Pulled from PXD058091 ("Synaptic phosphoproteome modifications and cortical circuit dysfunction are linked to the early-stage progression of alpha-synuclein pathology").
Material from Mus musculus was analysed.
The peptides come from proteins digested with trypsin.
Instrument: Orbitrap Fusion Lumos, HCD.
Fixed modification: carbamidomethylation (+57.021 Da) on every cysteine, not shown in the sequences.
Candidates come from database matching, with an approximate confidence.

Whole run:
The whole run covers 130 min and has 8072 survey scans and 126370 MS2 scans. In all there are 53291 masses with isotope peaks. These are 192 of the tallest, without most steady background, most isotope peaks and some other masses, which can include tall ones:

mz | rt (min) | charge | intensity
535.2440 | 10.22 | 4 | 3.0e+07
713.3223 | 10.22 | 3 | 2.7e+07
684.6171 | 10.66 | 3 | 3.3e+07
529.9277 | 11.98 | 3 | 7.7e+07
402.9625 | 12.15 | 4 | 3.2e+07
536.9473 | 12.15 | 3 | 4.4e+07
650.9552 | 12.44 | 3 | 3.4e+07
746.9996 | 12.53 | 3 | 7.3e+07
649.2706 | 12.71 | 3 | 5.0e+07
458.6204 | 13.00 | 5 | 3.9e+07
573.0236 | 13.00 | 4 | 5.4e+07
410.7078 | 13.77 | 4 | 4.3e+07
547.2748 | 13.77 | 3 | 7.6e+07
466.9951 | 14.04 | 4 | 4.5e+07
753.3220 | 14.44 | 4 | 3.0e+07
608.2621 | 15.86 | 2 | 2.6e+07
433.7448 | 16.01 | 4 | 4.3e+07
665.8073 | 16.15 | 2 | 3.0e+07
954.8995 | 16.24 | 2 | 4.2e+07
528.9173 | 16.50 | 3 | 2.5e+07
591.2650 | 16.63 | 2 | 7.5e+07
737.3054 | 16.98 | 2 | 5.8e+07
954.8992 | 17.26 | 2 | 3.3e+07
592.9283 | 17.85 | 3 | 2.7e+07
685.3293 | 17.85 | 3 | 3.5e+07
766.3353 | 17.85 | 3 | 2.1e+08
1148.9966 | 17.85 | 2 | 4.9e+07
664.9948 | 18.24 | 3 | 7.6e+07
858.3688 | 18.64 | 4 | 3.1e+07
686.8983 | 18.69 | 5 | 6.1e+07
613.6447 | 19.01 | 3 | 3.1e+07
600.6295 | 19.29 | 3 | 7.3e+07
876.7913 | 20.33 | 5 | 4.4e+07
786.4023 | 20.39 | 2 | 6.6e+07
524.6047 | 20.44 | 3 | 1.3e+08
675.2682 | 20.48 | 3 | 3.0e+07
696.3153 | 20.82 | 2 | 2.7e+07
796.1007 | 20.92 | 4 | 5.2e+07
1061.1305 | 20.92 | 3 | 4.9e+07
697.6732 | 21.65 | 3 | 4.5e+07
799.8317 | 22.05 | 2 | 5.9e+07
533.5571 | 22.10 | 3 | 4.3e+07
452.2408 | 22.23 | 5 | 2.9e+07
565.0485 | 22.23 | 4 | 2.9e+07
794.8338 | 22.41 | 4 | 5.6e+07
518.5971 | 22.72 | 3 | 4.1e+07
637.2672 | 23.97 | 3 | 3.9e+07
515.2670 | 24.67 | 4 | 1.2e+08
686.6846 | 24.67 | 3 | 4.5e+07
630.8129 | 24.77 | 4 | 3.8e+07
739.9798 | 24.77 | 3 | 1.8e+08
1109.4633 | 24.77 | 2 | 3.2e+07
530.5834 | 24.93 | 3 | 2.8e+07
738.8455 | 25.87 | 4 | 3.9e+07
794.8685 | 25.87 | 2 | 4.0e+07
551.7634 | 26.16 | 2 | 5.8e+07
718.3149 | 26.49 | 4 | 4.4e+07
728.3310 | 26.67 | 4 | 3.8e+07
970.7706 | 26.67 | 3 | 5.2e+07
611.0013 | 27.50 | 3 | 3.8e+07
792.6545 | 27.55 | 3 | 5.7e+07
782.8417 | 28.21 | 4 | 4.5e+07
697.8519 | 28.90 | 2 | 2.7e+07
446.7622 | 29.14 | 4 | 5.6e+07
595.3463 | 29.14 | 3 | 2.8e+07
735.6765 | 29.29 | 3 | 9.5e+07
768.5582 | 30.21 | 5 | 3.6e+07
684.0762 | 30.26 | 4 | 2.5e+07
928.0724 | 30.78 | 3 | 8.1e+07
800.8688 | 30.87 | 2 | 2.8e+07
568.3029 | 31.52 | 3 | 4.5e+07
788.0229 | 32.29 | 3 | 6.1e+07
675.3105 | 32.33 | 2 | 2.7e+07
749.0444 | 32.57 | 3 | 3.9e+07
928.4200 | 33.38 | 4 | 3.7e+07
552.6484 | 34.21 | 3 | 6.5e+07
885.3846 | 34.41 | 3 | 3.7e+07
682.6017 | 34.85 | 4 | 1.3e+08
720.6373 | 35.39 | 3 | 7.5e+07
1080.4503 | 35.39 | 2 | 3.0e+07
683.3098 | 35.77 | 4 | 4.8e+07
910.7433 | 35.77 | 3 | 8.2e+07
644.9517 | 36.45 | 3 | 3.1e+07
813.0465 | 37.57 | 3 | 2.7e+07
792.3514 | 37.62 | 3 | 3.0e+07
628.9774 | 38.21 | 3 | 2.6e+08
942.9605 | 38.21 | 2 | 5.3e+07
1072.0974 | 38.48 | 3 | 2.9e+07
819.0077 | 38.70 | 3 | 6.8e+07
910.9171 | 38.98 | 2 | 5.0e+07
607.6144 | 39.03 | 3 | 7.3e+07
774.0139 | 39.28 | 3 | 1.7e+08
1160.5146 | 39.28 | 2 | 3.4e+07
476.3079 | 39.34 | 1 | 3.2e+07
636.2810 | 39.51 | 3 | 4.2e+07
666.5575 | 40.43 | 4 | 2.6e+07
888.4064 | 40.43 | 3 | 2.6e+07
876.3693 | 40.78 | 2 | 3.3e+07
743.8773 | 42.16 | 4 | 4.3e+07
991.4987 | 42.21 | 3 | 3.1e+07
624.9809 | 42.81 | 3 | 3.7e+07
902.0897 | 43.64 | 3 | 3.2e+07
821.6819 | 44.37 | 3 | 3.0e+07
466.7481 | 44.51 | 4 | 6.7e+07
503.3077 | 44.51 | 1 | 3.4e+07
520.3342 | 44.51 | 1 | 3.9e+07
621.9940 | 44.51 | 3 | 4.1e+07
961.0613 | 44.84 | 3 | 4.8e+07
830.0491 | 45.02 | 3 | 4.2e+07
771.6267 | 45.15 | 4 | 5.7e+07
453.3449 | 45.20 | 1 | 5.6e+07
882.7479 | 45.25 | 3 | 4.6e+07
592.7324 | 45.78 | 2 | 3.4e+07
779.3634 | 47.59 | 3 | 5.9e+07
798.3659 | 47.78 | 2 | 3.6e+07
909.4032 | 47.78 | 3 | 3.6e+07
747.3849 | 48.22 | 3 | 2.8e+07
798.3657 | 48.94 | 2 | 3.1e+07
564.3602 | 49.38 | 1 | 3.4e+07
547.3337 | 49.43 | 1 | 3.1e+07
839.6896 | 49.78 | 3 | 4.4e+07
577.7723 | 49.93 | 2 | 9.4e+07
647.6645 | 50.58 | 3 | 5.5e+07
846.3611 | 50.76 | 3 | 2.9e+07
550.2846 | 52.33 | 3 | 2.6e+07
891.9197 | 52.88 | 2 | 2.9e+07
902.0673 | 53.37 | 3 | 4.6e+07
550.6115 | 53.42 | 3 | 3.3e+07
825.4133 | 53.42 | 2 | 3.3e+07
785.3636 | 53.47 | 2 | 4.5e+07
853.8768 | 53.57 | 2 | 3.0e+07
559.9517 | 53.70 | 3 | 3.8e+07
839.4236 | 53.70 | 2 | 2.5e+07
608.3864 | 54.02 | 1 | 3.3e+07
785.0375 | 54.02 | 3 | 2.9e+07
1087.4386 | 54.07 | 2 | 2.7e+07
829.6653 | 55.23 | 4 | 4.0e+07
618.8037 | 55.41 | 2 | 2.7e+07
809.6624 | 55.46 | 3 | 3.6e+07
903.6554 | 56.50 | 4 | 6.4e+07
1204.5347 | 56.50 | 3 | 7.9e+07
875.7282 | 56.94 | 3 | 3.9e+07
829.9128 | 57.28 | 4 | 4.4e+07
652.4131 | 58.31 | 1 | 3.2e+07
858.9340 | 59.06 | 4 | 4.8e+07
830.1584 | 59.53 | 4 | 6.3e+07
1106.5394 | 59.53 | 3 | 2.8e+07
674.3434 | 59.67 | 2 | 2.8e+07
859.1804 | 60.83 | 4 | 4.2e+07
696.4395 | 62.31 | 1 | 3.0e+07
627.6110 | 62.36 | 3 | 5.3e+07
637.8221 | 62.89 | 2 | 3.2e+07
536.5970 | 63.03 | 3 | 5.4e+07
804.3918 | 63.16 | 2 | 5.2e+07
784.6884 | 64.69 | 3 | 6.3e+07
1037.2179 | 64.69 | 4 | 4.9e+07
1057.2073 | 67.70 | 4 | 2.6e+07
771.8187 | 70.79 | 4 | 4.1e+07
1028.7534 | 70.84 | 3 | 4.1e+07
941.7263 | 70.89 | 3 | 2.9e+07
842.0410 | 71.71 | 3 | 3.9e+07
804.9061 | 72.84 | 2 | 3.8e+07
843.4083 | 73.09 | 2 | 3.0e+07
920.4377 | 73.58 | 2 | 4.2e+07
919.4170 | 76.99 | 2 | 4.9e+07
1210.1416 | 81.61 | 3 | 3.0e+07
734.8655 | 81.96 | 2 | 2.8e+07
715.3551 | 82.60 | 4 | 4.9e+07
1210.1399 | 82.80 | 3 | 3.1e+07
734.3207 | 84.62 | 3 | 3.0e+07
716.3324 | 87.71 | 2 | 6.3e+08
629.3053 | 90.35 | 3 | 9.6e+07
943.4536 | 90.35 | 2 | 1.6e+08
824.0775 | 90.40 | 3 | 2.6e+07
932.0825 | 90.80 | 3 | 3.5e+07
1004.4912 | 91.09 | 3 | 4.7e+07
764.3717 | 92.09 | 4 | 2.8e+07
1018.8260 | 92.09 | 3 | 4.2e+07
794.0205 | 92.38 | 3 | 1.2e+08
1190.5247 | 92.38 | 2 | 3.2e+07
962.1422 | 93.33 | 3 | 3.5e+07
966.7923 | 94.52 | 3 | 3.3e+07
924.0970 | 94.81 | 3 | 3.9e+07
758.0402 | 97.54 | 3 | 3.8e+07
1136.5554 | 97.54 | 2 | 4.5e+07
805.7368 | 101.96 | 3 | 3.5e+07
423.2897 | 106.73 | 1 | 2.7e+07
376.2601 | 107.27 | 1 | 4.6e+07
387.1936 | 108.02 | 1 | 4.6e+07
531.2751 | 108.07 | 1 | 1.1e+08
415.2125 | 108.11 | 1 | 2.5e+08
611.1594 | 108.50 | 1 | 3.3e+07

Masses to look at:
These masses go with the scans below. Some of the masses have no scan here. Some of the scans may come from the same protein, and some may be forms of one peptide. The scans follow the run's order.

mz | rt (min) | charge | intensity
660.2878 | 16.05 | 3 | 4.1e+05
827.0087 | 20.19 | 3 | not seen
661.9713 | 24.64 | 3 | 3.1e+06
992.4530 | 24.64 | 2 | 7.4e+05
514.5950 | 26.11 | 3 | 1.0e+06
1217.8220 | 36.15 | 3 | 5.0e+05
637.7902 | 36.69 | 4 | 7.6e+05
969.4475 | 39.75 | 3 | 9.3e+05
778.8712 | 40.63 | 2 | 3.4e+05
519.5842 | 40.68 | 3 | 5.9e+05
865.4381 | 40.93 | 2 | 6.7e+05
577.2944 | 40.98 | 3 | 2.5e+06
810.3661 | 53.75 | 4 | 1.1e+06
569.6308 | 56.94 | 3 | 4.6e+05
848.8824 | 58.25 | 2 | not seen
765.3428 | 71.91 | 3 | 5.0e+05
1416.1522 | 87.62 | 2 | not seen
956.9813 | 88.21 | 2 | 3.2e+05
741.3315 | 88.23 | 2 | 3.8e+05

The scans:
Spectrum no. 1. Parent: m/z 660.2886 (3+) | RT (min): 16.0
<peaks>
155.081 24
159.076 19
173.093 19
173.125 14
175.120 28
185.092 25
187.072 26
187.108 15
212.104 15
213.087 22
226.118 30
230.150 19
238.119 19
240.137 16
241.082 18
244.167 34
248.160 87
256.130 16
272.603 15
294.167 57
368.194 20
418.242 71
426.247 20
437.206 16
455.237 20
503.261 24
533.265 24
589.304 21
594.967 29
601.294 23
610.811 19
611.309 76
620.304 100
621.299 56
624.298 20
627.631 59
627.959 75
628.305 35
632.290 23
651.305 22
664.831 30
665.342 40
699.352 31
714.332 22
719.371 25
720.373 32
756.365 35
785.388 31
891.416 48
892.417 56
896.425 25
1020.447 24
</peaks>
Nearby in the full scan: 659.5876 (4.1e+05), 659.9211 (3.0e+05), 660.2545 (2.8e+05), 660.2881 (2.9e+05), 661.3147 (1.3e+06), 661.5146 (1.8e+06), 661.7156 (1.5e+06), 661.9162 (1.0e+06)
Plausible peptides: not identified

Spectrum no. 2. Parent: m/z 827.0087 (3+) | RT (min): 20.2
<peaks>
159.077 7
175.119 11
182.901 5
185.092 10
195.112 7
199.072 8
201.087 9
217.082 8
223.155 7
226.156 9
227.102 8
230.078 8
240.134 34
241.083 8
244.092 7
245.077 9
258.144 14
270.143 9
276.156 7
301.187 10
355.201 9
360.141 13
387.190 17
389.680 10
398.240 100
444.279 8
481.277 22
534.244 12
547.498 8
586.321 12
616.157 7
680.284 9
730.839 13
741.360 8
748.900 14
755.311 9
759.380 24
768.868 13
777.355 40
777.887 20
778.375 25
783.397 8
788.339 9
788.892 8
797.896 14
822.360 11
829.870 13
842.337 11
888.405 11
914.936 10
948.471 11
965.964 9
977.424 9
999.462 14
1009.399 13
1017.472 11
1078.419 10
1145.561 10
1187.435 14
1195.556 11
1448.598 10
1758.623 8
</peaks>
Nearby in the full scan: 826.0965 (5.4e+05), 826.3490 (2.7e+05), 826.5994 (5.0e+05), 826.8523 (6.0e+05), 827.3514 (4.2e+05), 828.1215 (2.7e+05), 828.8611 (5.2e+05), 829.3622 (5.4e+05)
Plausible peptides:
- EGDGASHTSQGCVESAEPTT(ph)PPGK (prob. 0.85)
Peak identities:
mz,ion
159.077,a(2)
230.078,GDG internal
244.092,DGA internal
301.187,y(3)
398.240,y(4)
481.277,y(5)-H3PO4
755.311,y(14)²⁺
777.355,y(7)
842.337,b(9)
977.424,y(9)
1009.399,b(11)-H2O
1187.435,b(12)

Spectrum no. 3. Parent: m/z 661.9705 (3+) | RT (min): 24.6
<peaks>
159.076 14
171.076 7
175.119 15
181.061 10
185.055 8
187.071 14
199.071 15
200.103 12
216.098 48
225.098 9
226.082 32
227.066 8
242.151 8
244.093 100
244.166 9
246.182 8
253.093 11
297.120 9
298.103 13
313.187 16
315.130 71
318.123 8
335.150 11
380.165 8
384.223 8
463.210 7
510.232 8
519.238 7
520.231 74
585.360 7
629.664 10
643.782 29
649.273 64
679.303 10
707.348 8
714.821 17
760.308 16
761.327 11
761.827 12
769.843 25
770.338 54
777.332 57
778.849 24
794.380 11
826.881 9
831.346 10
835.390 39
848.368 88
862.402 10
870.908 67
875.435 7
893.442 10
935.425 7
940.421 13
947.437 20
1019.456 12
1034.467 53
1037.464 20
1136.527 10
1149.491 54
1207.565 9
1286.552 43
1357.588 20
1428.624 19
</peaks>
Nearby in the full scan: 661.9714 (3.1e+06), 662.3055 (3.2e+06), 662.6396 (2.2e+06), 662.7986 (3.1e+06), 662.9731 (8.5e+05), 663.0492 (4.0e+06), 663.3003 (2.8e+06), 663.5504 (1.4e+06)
Plausible peptides:
- NEAIQAAHDSVAQEGQCR (prob. 0.99)
Peak identities:
mz,ion
159.076,EG-CO internal
175.119,y(1)
187.071,EG internal
200.103,QA internal
216.098,a(2)
225.098,HD-CO internal
226.082,b(2)-H2O
227.066,b(2)-NH3
242.151,IQ internal
244.093,b(2)
253.093,HD internal
297.120,b(3)-H2O
298.103,b(3)-NH3
313.187,AIQ internal
315.130,b(3)
318.123,y(2)-NH3
335.150,y(2)
380.165,y(6)-H2O²⁺
384.223,AIQA internal
463.210,y(3)
510.232,b(10)-H2O²⁺
519.238,b(10)²⁺
520.231,y(4)
643.782,y(11)²⁺
649.273,y(5)
679.303,y(12)²⁺
714.821,y(13)²⁺
760.308,y(6)-NH3
769.843,y(14)-H2O²⁺
770.338,y(14)-NH3²⁺
777.332,y(6)
778.849,y(14)²⁺
826.881,y(15)-NH3²⁺
831.346,y(7)-NH3
848.368,y(7)
862.402,y(16)-NH3²⁺
870.908,y(16)²⁺
935.425,y(17)²⁺
947.437,y(8)
1019.456,b(10)-H2O
1034.467,y(9)
1037.464,b(10)
1136.527,b(11)
1149.491,y(10)
1207.565,b(12)
1286.552,y(11)
1357.588,y(12)
1428.624,y(13)

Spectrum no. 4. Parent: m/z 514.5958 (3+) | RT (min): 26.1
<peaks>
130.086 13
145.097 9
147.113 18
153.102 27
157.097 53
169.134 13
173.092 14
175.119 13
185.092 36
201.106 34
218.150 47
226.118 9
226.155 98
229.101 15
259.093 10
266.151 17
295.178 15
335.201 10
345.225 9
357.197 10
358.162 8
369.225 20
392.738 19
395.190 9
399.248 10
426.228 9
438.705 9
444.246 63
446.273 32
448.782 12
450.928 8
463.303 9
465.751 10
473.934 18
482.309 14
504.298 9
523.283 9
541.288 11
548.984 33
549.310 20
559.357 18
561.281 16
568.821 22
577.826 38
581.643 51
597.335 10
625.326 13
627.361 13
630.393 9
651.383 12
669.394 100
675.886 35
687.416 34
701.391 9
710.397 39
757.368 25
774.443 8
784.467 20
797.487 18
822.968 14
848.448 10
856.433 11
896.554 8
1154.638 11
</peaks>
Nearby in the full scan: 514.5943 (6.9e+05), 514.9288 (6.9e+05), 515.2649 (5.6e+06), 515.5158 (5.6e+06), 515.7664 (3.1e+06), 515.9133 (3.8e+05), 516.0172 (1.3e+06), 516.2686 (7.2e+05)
Plausible peptides:
- GSHSQSSSPGALTLGR (prob. 0.99)
Peak identities:
mz,ion
175.119,y(1)
226.118,PGA internal
345.225,y(3)
392.738,y(8)²⁺
446.273,y(4)
523.283,y(11)²⁺
559.357,y(5)
630.393,y(6)
687.416,y(7)
784.467,y(8)

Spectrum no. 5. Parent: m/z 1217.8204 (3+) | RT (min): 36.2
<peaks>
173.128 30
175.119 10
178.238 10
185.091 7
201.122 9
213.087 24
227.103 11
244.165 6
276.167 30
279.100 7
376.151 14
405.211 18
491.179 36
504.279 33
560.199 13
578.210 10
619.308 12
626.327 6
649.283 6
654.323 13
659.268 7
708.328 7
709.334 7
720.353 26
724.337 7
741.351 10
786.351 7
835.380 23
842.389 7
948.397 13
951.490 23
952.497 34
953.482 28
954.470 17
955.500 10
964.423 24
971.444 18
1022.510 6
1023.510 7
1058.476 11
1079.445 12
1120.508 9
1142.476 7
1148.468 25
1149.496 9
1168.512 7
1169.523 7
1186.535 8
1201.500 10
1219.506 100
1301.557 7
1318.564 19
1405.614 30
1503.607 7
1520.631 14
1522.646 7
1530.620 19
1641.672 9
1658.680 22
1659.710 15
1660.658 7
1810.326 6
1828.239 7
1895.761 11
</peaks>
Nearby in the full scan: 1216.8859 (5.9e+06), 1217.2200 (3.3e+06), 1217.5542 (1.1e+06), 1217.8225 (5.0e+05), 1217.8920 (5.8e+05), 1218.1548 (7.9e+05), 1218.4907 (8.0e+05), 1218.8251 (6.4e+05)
Plausible peptides:
- TVSTQHSTESQDNDQPDYDSVAS(ph)DEDTDVETR (prob. 0.99)
Peak identities:
mz,ion
173.128,a(2)
175.119,y(1)
185.091,PD-CO internal
201.122,b(2)
213.087,PD internal
276.167,y(2)
279.100,DY internal
376.151,PDY internal
405.211,y(3)
491.179,PDYD internal
504.279,y(4)
578.210,PDYDS internal
619.308,y(5)
626.327,a(6)
654.323,b(6)
720.353,y(6)
724.337,b(7)-NH3
741.351,b(7)
835.380,y(7)
842.389,b(8)
948.397,y(17)-H3PO4²⁺
964.423,y(8)
971.444,b(9)
1058.476,b(10)
1079.445,y(9)
1148.468,y(10)-H3PO4
1168.512,b(11)-H2O
1169.523,b(11)-NH3
1186.535,b(11)
1219.506,y(11)-H3PO4
1301.557,b(12)
1318.564,y(12)-H3PO4
1405.614,y(13)-H3PO4
1503.607,y(13)
1520.631,y(14)-H3PO4
1530.620,b(14)
1641.672,b(15)-NH3
1658.680,b(15)
1895.761,y(17)-H3PO4

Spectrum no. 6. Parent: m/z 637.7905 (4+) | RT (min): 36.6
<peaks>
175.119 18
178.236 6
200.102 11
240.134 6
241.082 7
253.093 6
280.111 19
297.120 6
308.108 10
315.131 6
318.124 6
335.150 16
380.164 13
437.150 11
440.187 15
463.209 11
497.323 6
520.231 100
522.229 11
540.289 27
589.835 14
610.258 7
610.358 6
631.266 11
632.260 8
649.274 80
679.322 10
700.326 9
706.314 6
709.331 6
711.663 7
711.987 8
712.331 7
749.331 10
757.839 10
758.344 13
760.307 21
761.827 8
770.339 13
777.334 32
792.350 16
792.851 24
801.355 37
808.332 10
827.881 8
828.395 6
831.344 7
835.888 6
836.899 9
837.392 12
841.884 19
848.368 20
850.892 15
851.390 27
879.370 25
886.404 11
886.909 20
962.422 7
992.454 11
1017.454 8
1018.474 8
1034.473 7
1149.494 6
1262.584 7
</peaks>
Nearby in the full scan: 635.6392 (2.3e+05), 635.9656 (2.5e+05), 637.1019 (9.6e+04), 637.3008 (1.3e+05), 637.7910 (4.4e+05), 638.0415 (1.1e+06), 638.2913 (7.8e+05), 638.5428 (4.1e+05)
Against scan 3, this peptide measures about 564.24 Da heavier. Shared peaks include scan 3's y(2), y(3), y(4), y(5), y(6), y(7), y(9) and y(10). Shifted by that mass, divided by the ion's charge: that scan's b(2) to 808.332 (b(6) here), b(3) to 879.370 (b(7) here), b(10)²⁺ to 801.355 (b(14)²⁺ here).
Plausible peptides:
- CFEKNEAIQAAHDSVAQEGQCR (prob. 0.99)
Peak identities:
mz,ion
175.119,y(1)
200.102,QA internal
253.093,HD internal
280.111,a(2)
297.120,NEA-H2O internal
308.108,b(2)
315.131,NEA internal
318.124,y(2)-NH3
335.150,y(2)
380.164,y(6)-H2O²⁺
437.150,b(3)
440.187,b(7)²⁺
463.209,y(3)
520.231,y(4)
631.266,y(5)-H2O
649.274,y(5)
700.326,b(12)²⁺
749.331,b(13)-NH3²⁺
757.839,b(13)²⁺
758.344,b(13)²⁺ 13C
760.307,y(6)-NH3
770.339,y(14)-NH3²⁺
777.334,y(6)
792.350,b(14)-H2O²⁺
792.851,b(14)-H2O²⁺ 13C
801.355,b(14)²⁺
808.332,b(6)
831.344,y(7)-NH3
841.884,b(15)-H2O²⁺
848.368,y(7)
850.892,b(15)²⁺
851.390,b(15)²⁺ 13C
879.370,b(7)
886.404,b(16)²⁺
886.909,b(16)²⁺ 13C
992.454,b(8)
1034.473,y(9)
1149.494,y(10)
1262.584,b(11)

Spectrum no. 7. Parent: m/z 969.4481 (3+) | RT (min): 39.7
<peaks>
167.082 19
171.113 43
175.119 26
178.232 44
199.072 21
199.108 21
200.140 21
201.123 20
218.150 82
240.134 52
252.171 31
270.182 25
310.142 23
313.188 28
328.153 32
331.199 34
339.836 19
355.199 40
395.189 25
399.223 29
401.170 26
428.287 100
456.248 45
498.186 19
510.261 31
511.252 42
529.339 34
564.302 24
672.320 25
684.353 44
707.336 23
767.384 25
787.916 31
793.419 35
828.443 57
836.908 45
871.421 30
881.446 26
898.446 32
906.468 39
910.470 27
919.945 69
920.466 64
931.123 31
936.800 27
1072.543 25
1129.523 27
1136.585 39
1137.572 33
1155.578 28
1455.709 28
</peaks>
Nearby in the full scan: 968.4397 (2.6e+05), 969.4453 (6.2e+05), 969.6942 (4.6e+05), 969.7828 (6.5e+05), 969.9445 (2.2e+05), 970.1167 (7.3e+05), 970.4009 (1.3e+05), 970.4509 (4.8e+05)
Plausible peptides:
- TPEKLDNTPAS(ph)PPRS(ph)PTEPSDTPIAK (prob. 0.65)
- TPEKLDNT(ph)PASPPRS(ph)PTEPSDTPIAK (prob. 0.15)
- TPEKLDNTPAS(ph)PPRSPT(ph)EPSDTPIAK (prob. 0.05)
The site of the modification is ambiguous.
Peak identities, assuming the first:
mz,ion
171.113,a(2)
199.108,b(2)
200.140,y(2)-H2O
201.123,y(2)-NH3
218.150,y(2)
310.142,b(3)-H2O
328.153,b(3)
355.199,PEK internal
401.170,PSDT internal
428.287,y(4)
456.248,b(4)
529.339,y(5)
684.353,b(6)
787.916,y(15)-H3PO4²⁺
828.443,y(8)
836.908,y(15)²⁺
871.421,y(16)-H3PO4²⁺
881.446,b(8)-H2O
936.800,precursor-H3PO4³⁺
1137.572,y(11)-H2O
1155.578,y(11)

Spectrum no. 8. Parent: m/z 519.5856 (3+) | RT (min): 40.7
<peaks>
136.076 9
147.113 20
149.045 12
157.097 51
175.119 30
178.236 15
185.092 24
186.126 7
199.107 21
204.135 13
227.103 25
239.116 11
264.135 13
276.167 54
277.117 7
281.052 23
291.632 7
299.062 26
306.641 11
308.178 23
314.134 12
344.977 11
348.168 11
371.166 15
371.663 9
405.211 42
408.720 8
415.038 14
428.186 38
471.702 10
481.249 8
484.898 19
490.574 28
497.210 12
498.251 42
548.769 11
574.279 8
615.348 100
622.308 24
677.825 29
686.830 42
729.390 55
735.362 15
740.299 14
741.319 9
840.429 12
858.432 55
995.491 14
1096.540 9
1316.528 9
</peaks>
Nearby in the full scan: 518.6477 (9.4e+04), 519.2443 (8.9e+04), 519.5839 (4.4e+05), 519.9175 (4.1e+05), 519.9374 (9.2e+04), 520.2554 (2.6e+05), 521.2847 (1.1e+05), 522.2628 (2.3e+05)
Plausible peptides:
- SPEFTHENPLETR (prob. 0.99)
Peak identities:
mz,ion
157.097,a(2)
175.119,y(1)
185.092,b(2)
199.107,PE-CO internal
227.103,PE internal
239.116,TH internal
276.167,y(2)
277.117,EF internal
308.178,y(5)²⁺
314.134,b(3)
405.211,y(3)
471.702,b(8)²⁺
490.574,y(12)³⁺
498.251,y(8)²⁺
548.769,y(9)²⁺
615.348,y(5)
622.308,y(10)²⁺
677.825,y(11)-H2O²⁺
686.830,y(11)²⁺
729.390,y(6)
735.362,y(12)²⁺
741.319,PEFTHE internal
840.429,y(7)-H2O
858.432,y(7)
995.491,y(8)
1096.540,y(9)

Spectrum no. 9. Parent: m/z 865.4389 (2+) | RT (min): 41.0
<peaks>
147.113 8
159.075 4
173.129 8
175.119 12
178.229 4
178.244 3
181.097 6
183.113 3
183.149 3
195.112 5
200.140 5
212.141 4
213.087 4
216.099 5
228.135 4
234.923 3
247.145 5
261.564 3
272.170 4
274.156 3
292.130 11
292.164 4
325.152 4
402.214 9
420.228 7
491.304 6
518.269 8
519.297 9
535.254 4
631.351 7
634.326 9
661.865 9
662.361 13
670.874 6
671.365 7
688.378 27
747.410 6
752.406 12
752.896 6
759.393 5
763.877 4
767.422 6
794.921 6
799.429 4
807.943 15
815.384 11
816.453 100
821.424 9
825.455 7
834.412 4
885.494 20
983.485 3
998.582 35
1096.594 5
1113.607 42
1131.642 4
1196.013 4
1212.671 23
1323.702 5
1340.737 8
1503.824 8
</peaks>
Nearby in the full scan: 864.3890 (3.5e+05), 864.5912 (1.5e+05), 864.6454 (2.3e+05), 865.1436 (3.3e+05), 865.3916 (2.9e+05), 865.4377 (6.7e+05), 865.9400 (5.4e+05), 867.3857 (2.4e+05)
Plausible peptides:
- KYQVDLS(ph)KGLTNQR (prob. 0.99)
Peak identities:
mz,ion
175.119,y(1)
200.140,QV-CO internal
216.099,TN internal
228.135,QV internal
274.156,b(2)-H2O
292.130,YQ internal
292.164,b(2)
402.214,b(3)-H2O
420.228,b(3)
491.304,a(4)
518.269,y(4)
519.297,b(4)
631.351,y(5)
634.326,b(5)
670.874,y(12)-H3PO4²⁺
671.365,y(6)-NH3
688.378,y(6)
747.410,b(6)
752.406,y(13)-H3PO4²⁺
799.429,y(7)-NH3
816.453,y(7)
885.494,y(8)-H3PO4
983.485,y(8)
998.582,y(9)-H3PO4
1113.607,y(10)-H3PO4
1212.671,y(11)-H3PO4
1340.737,y(12)-H3PO4
1503.824,y(13)-H3PO4

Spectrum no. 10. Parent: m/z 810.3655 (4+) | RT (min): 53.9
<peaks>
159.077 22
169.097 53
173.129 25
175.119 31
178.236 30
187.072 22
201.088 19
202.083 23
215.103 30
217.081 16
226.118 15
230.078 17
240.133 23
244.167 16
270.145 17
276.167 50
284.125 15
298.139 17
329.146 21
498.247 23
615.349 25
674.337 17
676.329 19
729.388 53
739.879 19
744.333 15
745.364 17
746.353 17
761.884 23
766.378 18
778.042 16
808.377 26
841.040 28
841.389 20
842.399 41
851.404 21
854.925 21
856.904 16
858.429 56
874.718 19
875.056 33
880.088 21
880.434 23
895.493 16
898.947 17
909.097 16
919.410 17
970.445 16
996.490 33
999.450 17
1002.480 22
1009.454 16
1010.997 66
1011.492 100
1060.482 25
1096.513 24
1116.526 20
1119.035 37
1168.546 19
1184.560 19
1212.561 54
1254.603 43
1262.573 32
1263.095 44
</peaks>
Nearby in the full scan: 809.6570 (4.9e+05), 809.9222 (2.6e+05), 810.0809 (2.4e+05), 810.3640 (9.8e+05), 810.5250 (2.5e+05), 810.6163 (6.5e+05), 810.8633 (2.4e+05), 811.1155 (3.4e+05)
Plausible peptides:
- VDNSSLTGESEPQTRS(ph)PEFTHENPLETR as its M+1 isotope (prob. 0.70)
- VDNSSLTGESEPQT(ph)RSPEFTHENPLETR as its M+1 isotope (prob. 0.10)
- VDNSSLTGESEPQTRSPEFT(ph)HENPLETR as its M+1 isotope (prob. 0.05)
The site of the modification is ambiguous.
Peak identities, assuming the first:
mz,ion
175.119,y(1)
215.103,b(2)
276.167,y(2)
329.146,b(3)
498.247,y(8)²⁺
615.349,y(5)
729.388,y(6)
841.040,y(21)³⁺
841.389,y(7)-NH3
842.399,y(7)-NH3 13C
858.429,y(7)
874.718,y(22)³⁺
875.056,y(22)³⁺ 13C
970.445,y(25)³⁺
1010.997,y(17)-H3PO4²⁺
1011.492,y(17)-H3PO4²⁺ 13C
1119.035,y(19)-H3PO4²⁺
1262.573,y(22)-H3PO4²⁺

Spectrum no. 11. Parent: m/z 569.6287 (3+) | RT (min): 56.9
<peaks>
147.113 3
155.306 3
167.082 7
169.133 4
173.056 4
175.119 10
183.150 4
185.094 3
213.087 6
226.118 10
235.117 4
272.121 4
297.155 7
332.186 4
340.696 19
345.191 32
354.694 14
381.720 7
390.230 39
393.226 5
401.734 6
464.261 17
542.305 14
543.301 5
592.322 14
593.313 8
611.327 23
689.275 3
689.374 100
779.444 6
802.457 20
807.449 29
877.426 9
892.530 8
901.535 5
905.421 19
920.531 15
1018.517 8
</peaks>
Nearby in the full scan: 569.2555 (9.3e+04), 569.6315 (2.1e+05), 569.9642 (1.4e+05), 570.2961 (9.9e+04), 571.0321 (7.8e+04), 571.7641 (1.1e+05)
Plausible peptides:
- RLASNS(ph)PVLPQAFAR (prob. 0.98)
Peak identities:
mz,ion
175.119,y(1)
226.118,PQ internal
297.155,PQA internal
345.191,y(6)²⁺
354.694,b(7)-H3PO4²⁺
393.226,y(3)
401.734,y(7)²⁺
464.261,y(4)
542.305,b(5)
592.322,y(5)
611.327,b(6)-H3PO4
689.374,y(6)
802.457,y(7)
807.449,b(8)-H3PO4
877.426,a(8)
901.535,y(8)
905.421,b(8)
920.531,b(9)-H3PO4
1018.517,b(9)

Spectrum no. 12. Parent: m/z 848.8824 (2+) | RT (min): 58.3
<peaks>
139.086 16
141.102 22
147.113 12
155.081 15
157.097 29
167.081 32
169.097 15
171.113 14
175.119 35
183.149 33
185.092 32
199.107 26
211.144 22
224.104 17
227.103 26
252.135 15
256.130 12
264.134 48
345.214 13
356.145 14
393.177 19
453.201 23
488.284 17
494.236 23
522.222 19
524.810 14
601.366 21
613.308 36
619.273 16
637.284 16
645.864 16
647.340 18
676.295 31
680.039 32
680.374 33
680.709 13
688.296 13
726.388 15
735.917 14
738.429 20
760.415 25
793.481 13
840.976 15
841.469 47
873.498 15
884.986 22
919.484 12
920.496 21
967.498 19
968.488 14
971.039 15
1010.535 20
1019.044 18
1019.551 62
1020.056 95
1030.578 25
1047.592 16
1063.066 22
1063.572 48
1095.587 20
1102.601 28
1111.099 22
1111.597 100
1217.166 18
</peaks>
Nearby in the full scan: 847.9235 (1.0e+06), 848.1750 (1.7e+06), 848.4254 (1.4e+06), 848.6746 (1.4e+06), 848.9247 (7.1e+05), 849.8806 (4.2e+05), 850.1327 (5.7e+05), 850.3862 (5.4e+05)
Plausible peptides:
- SPPGYGSRRDGGAS(ph)PR (prob. 0.10)
- S(ph)PPGYGSRRDGGASPR (prob. 0.10)
- SPPGYGS(ph)RRDGGASPR (prob. 0.05)
The site of the modification is ambiguous.
Peak identities, assuming the first:
mz,ion
157.097,a(2)
167.081,b(2)-H2O
175.119,y(1)
185.092,b(2)
264.134,b(3)-H2O
393.177,b(8)-NH3²⁺

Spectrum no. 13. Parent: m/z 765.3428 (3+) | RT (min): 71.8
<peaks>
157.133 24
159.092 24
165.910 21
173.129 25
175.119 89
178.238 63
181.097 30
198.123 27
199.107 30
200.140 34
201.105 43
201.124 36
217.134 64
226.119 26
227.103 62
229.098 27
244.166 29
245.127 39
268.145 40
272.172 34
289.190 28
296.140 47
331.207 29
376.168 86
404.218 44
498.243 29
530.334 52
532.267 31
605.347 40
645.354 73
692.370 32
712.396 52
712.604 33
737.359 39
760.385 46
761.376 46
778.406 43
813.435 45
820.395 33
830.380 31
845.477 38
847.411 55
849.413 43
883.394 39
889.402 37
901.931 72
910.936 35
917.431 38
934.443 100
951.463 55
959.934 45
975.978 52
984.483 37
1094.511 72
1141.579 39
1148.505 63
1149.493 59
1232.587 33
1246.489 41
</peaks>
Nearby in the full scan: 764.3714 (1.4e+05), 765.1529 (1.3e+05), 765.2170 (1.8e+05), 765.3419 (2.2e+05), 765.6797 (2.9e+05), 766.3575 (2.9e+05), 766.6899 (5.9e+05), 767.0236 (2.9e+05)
Plausible peptides:
- MPFPVNHGASS(ph)EDSLLQDAAK (prob. 0.55)
- MPFPVNHGAS(ph)SEDSLLQDAAK (prob. 0.35)
The site of the modification is ambiguous.
Peak identities, assuming the first:
mz,ion
200.140,y(2)-H2O
201.105,a(2)
201.124,y(2)-NH3
229.098,b(2)
289.190,y(3)
376.168,b(3)
404.218,y(4)
532.267,y(5)
645.354,y(6)
845.477,y(8)
910.936,y(18)-H3PO4²⁺
934.443,b(9)-NH3
951.463,b(9)
959.934,y(18)²⁺
984.483,y(19)-H3PO4²⁺

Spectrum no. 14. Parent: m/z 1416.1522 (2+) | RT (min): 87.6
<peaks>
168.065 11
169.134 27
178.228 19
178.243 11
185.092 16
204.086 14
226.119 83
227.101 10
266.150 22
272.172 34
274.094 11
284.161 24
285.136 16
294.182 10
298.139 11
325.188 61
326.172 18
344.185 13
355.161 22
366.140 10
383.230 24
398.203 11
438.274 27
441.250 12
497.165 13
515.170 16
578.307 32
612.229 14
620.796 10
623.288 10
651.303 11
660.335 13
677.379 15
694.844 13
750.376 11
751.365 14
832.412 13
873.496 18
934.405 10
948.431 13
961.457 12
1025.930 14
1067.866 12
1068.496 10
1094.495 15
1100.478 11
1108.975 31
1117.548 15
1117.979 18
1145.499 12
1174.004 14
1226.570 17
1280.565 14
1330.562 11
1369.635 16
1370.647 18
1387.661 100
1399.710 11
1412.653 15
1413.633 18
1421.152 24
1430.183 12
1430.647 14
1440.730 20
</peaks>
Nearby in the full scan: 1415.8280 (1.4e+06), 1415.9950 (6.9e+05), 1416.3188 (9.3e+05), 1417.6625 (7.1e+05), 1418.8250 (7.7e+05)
Plausible peptides: no reliable match

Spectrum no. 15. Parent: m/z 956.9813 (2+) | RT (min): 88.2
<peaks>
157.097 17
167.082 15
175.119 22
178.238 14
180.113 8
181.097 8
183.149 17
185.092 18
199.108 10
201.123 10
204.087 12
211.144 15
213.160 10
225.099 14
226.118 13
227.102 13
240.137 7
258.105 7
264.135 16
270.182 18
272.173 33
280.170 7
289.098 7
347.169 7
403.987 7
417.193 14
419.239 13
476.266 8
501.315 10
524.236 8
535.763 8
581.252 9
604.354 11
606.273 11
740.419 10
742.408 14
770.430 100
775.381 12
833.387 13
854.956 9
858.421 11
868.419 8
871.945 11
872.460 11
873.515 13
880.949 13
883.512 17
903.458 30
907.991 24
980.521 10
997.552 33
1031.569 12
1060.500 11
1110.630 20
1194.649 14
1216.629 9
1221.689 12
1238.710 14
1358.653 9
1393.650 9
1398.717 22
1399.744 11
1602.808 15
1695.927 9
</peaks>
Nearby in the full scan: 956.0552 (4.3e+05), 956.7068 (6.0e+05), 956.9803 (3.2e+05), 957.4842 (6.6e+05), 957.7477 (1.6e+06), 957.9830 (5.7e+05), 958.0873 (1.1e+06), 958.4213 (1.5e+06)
Plausible peptides:
- VLGFCQLNLPS(ph)GKFPR (prob. 0.99)
Peak identities:
mz,ion
175.119,y(1)
213.160,b(2)
270.182,b(3)
272.173,y(2)
419.239,y(3)
604.354,y(5)
770.430,y(7)-H3PO4
868.419,y(7)
883.512,y(8)-H3PO4
907.991,precursor-H3PO4²⁺
997.552,y(9)-H3PO4
1110.630,y(10)-H3PO4
1238.710,y(11)-H3PO4
1398.717,y(12)-H3PO4
1602.808,y(14)-H3PO4

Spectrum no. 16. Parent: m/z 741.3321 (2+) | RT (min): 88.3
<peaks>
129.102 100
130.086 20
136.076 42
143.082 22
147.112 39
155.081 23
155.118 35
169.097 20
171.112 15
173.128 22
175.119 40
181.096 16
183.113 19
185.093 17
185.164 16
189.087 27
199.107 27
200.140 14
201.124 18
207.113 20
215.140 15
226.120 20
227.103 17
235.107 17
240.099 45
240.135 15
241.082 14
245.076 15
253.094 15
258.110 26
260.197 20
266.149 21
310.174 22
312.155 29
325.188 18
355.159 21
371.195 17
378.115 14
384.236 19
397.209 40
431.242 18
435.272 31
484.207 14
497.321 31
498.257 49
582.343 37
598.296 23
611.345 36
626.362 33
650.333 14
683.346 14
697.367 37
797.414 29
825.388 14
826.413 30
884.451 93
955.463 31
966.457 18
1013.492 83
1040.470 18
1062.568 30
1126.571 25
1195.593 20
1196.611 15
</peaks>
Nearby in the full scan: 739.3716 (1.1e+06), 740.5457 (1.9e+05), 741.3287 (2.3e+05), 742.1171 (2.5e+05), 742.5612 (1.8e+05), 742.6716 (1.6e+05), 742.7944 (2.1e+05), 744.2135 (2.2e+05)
Plausible peptides:
- STS(ph)LESWLTSYK (prob. 0.98)
Peak identities:
mz,ion
129.102,y(1)-H2O
130.086,y(1)-NH3
136.076,imm. Y
147.112,y(1)
189.087,b(2)
258.110,b(3)-H3PO4
310.174,y(2)
371.195,b(4)-H3PO4
397.209,y(3)
498.257,y(4)
598.296,y(10)-H3PO4²⁺
611.345,y(5)
797.414,y(6)
884.451,y(7)
1013.492,y(8)
1126.571,y(9)
1195.593,y(10)-H3PO4

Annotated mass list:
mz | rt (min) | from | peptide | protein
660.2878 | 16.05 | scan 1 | unknown | -
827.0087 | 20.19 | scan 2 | EGDGASHTSQGCVESAEPTT(ph)PPGK | Akap6
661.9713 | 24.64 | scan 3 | NEAIQAAHDSVAQEGQCR | Uchl1
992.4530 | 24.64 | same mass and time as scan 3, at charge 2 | NEAIQAAHDSVAQEGQCR | Uchl1
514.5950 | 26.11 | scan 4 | GSHSQSSSPGALTLGR | Syn1
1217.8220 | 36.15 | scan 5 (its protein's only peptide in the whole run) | TVSTQHSTESQDNDQPDYDSVAS(ph)DEDTDVETR | Git2 (rests on one peptide)
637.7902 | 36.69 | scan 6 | CFEKNEAIQAAHDSVAQEGQCR | Uchl1
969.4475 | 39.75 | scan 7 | TPEKLDNTPAS(ph)PPRS(ph)PTEPSDTPIAK (site uncertain) | Tacc2
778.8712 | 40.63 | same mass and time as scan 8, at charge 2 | SPEFTHENPLETR | Atp1a2
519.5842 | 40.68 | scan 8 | SPEFTHENPLETR | Atp1a2
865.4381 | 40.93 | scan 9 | KYQVDLS(ph)KGLTNQR | Atp1a2
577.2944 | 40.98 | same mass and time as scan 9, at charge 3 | KYQVDLS(ph)KGLTNQR | Atp1a2
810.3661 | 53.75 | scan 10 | VDNSSLTGESEPQTRS(ph)PEFTHENPLETR as its M+1 isotope (site uncertain) | Atp1a2
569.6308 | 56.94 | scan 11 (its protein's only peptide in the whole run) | RLASNS(ph)PVLPQAFAR | Psmd9 (rests on one peptide)
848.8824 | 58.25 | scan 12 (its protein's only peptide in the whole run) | SPPGYGSRRDGGAS(ph)PR (only a guess) | Slbp, if the peptide is right (rests on one peptide)
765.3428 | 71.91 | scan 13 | MPFPVNHGASS(ph)EDSLLQDAAK (site uncertain) | Uchl1
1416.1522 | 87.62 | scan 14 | unknown | -
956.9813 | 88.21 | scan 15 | VLGFCQLNLPS(ph)GKFPR | Atp1a2
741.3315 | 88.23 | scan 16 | STS(ph)LESWLTSYK | Akap6

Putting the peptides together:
- Scans 2 and 16: 2 peptides of A-kinase anchor protein 6 (Akap6, Q2VEB4). These scans cover residues 1590-1601 and 2216-2239 of its 2308 residues.
- Scans 3, 6 and 13: 3 peptides of Ubiquitin carboxyl-terminal hydrolase isozyme L1 (Uchl1, Q9R0P9). These scans cover residues 132-153 and 179-199 of its 223 residues.
- Scans 8, 9, 10 and 15: 4 peptides of Sodium/potassium-transporting ATPase subunit alpha-2 (Atp1a2, Q6PIE5). These scans cover residues 52-65, 211-238 and 549-564 of its 1020 residues.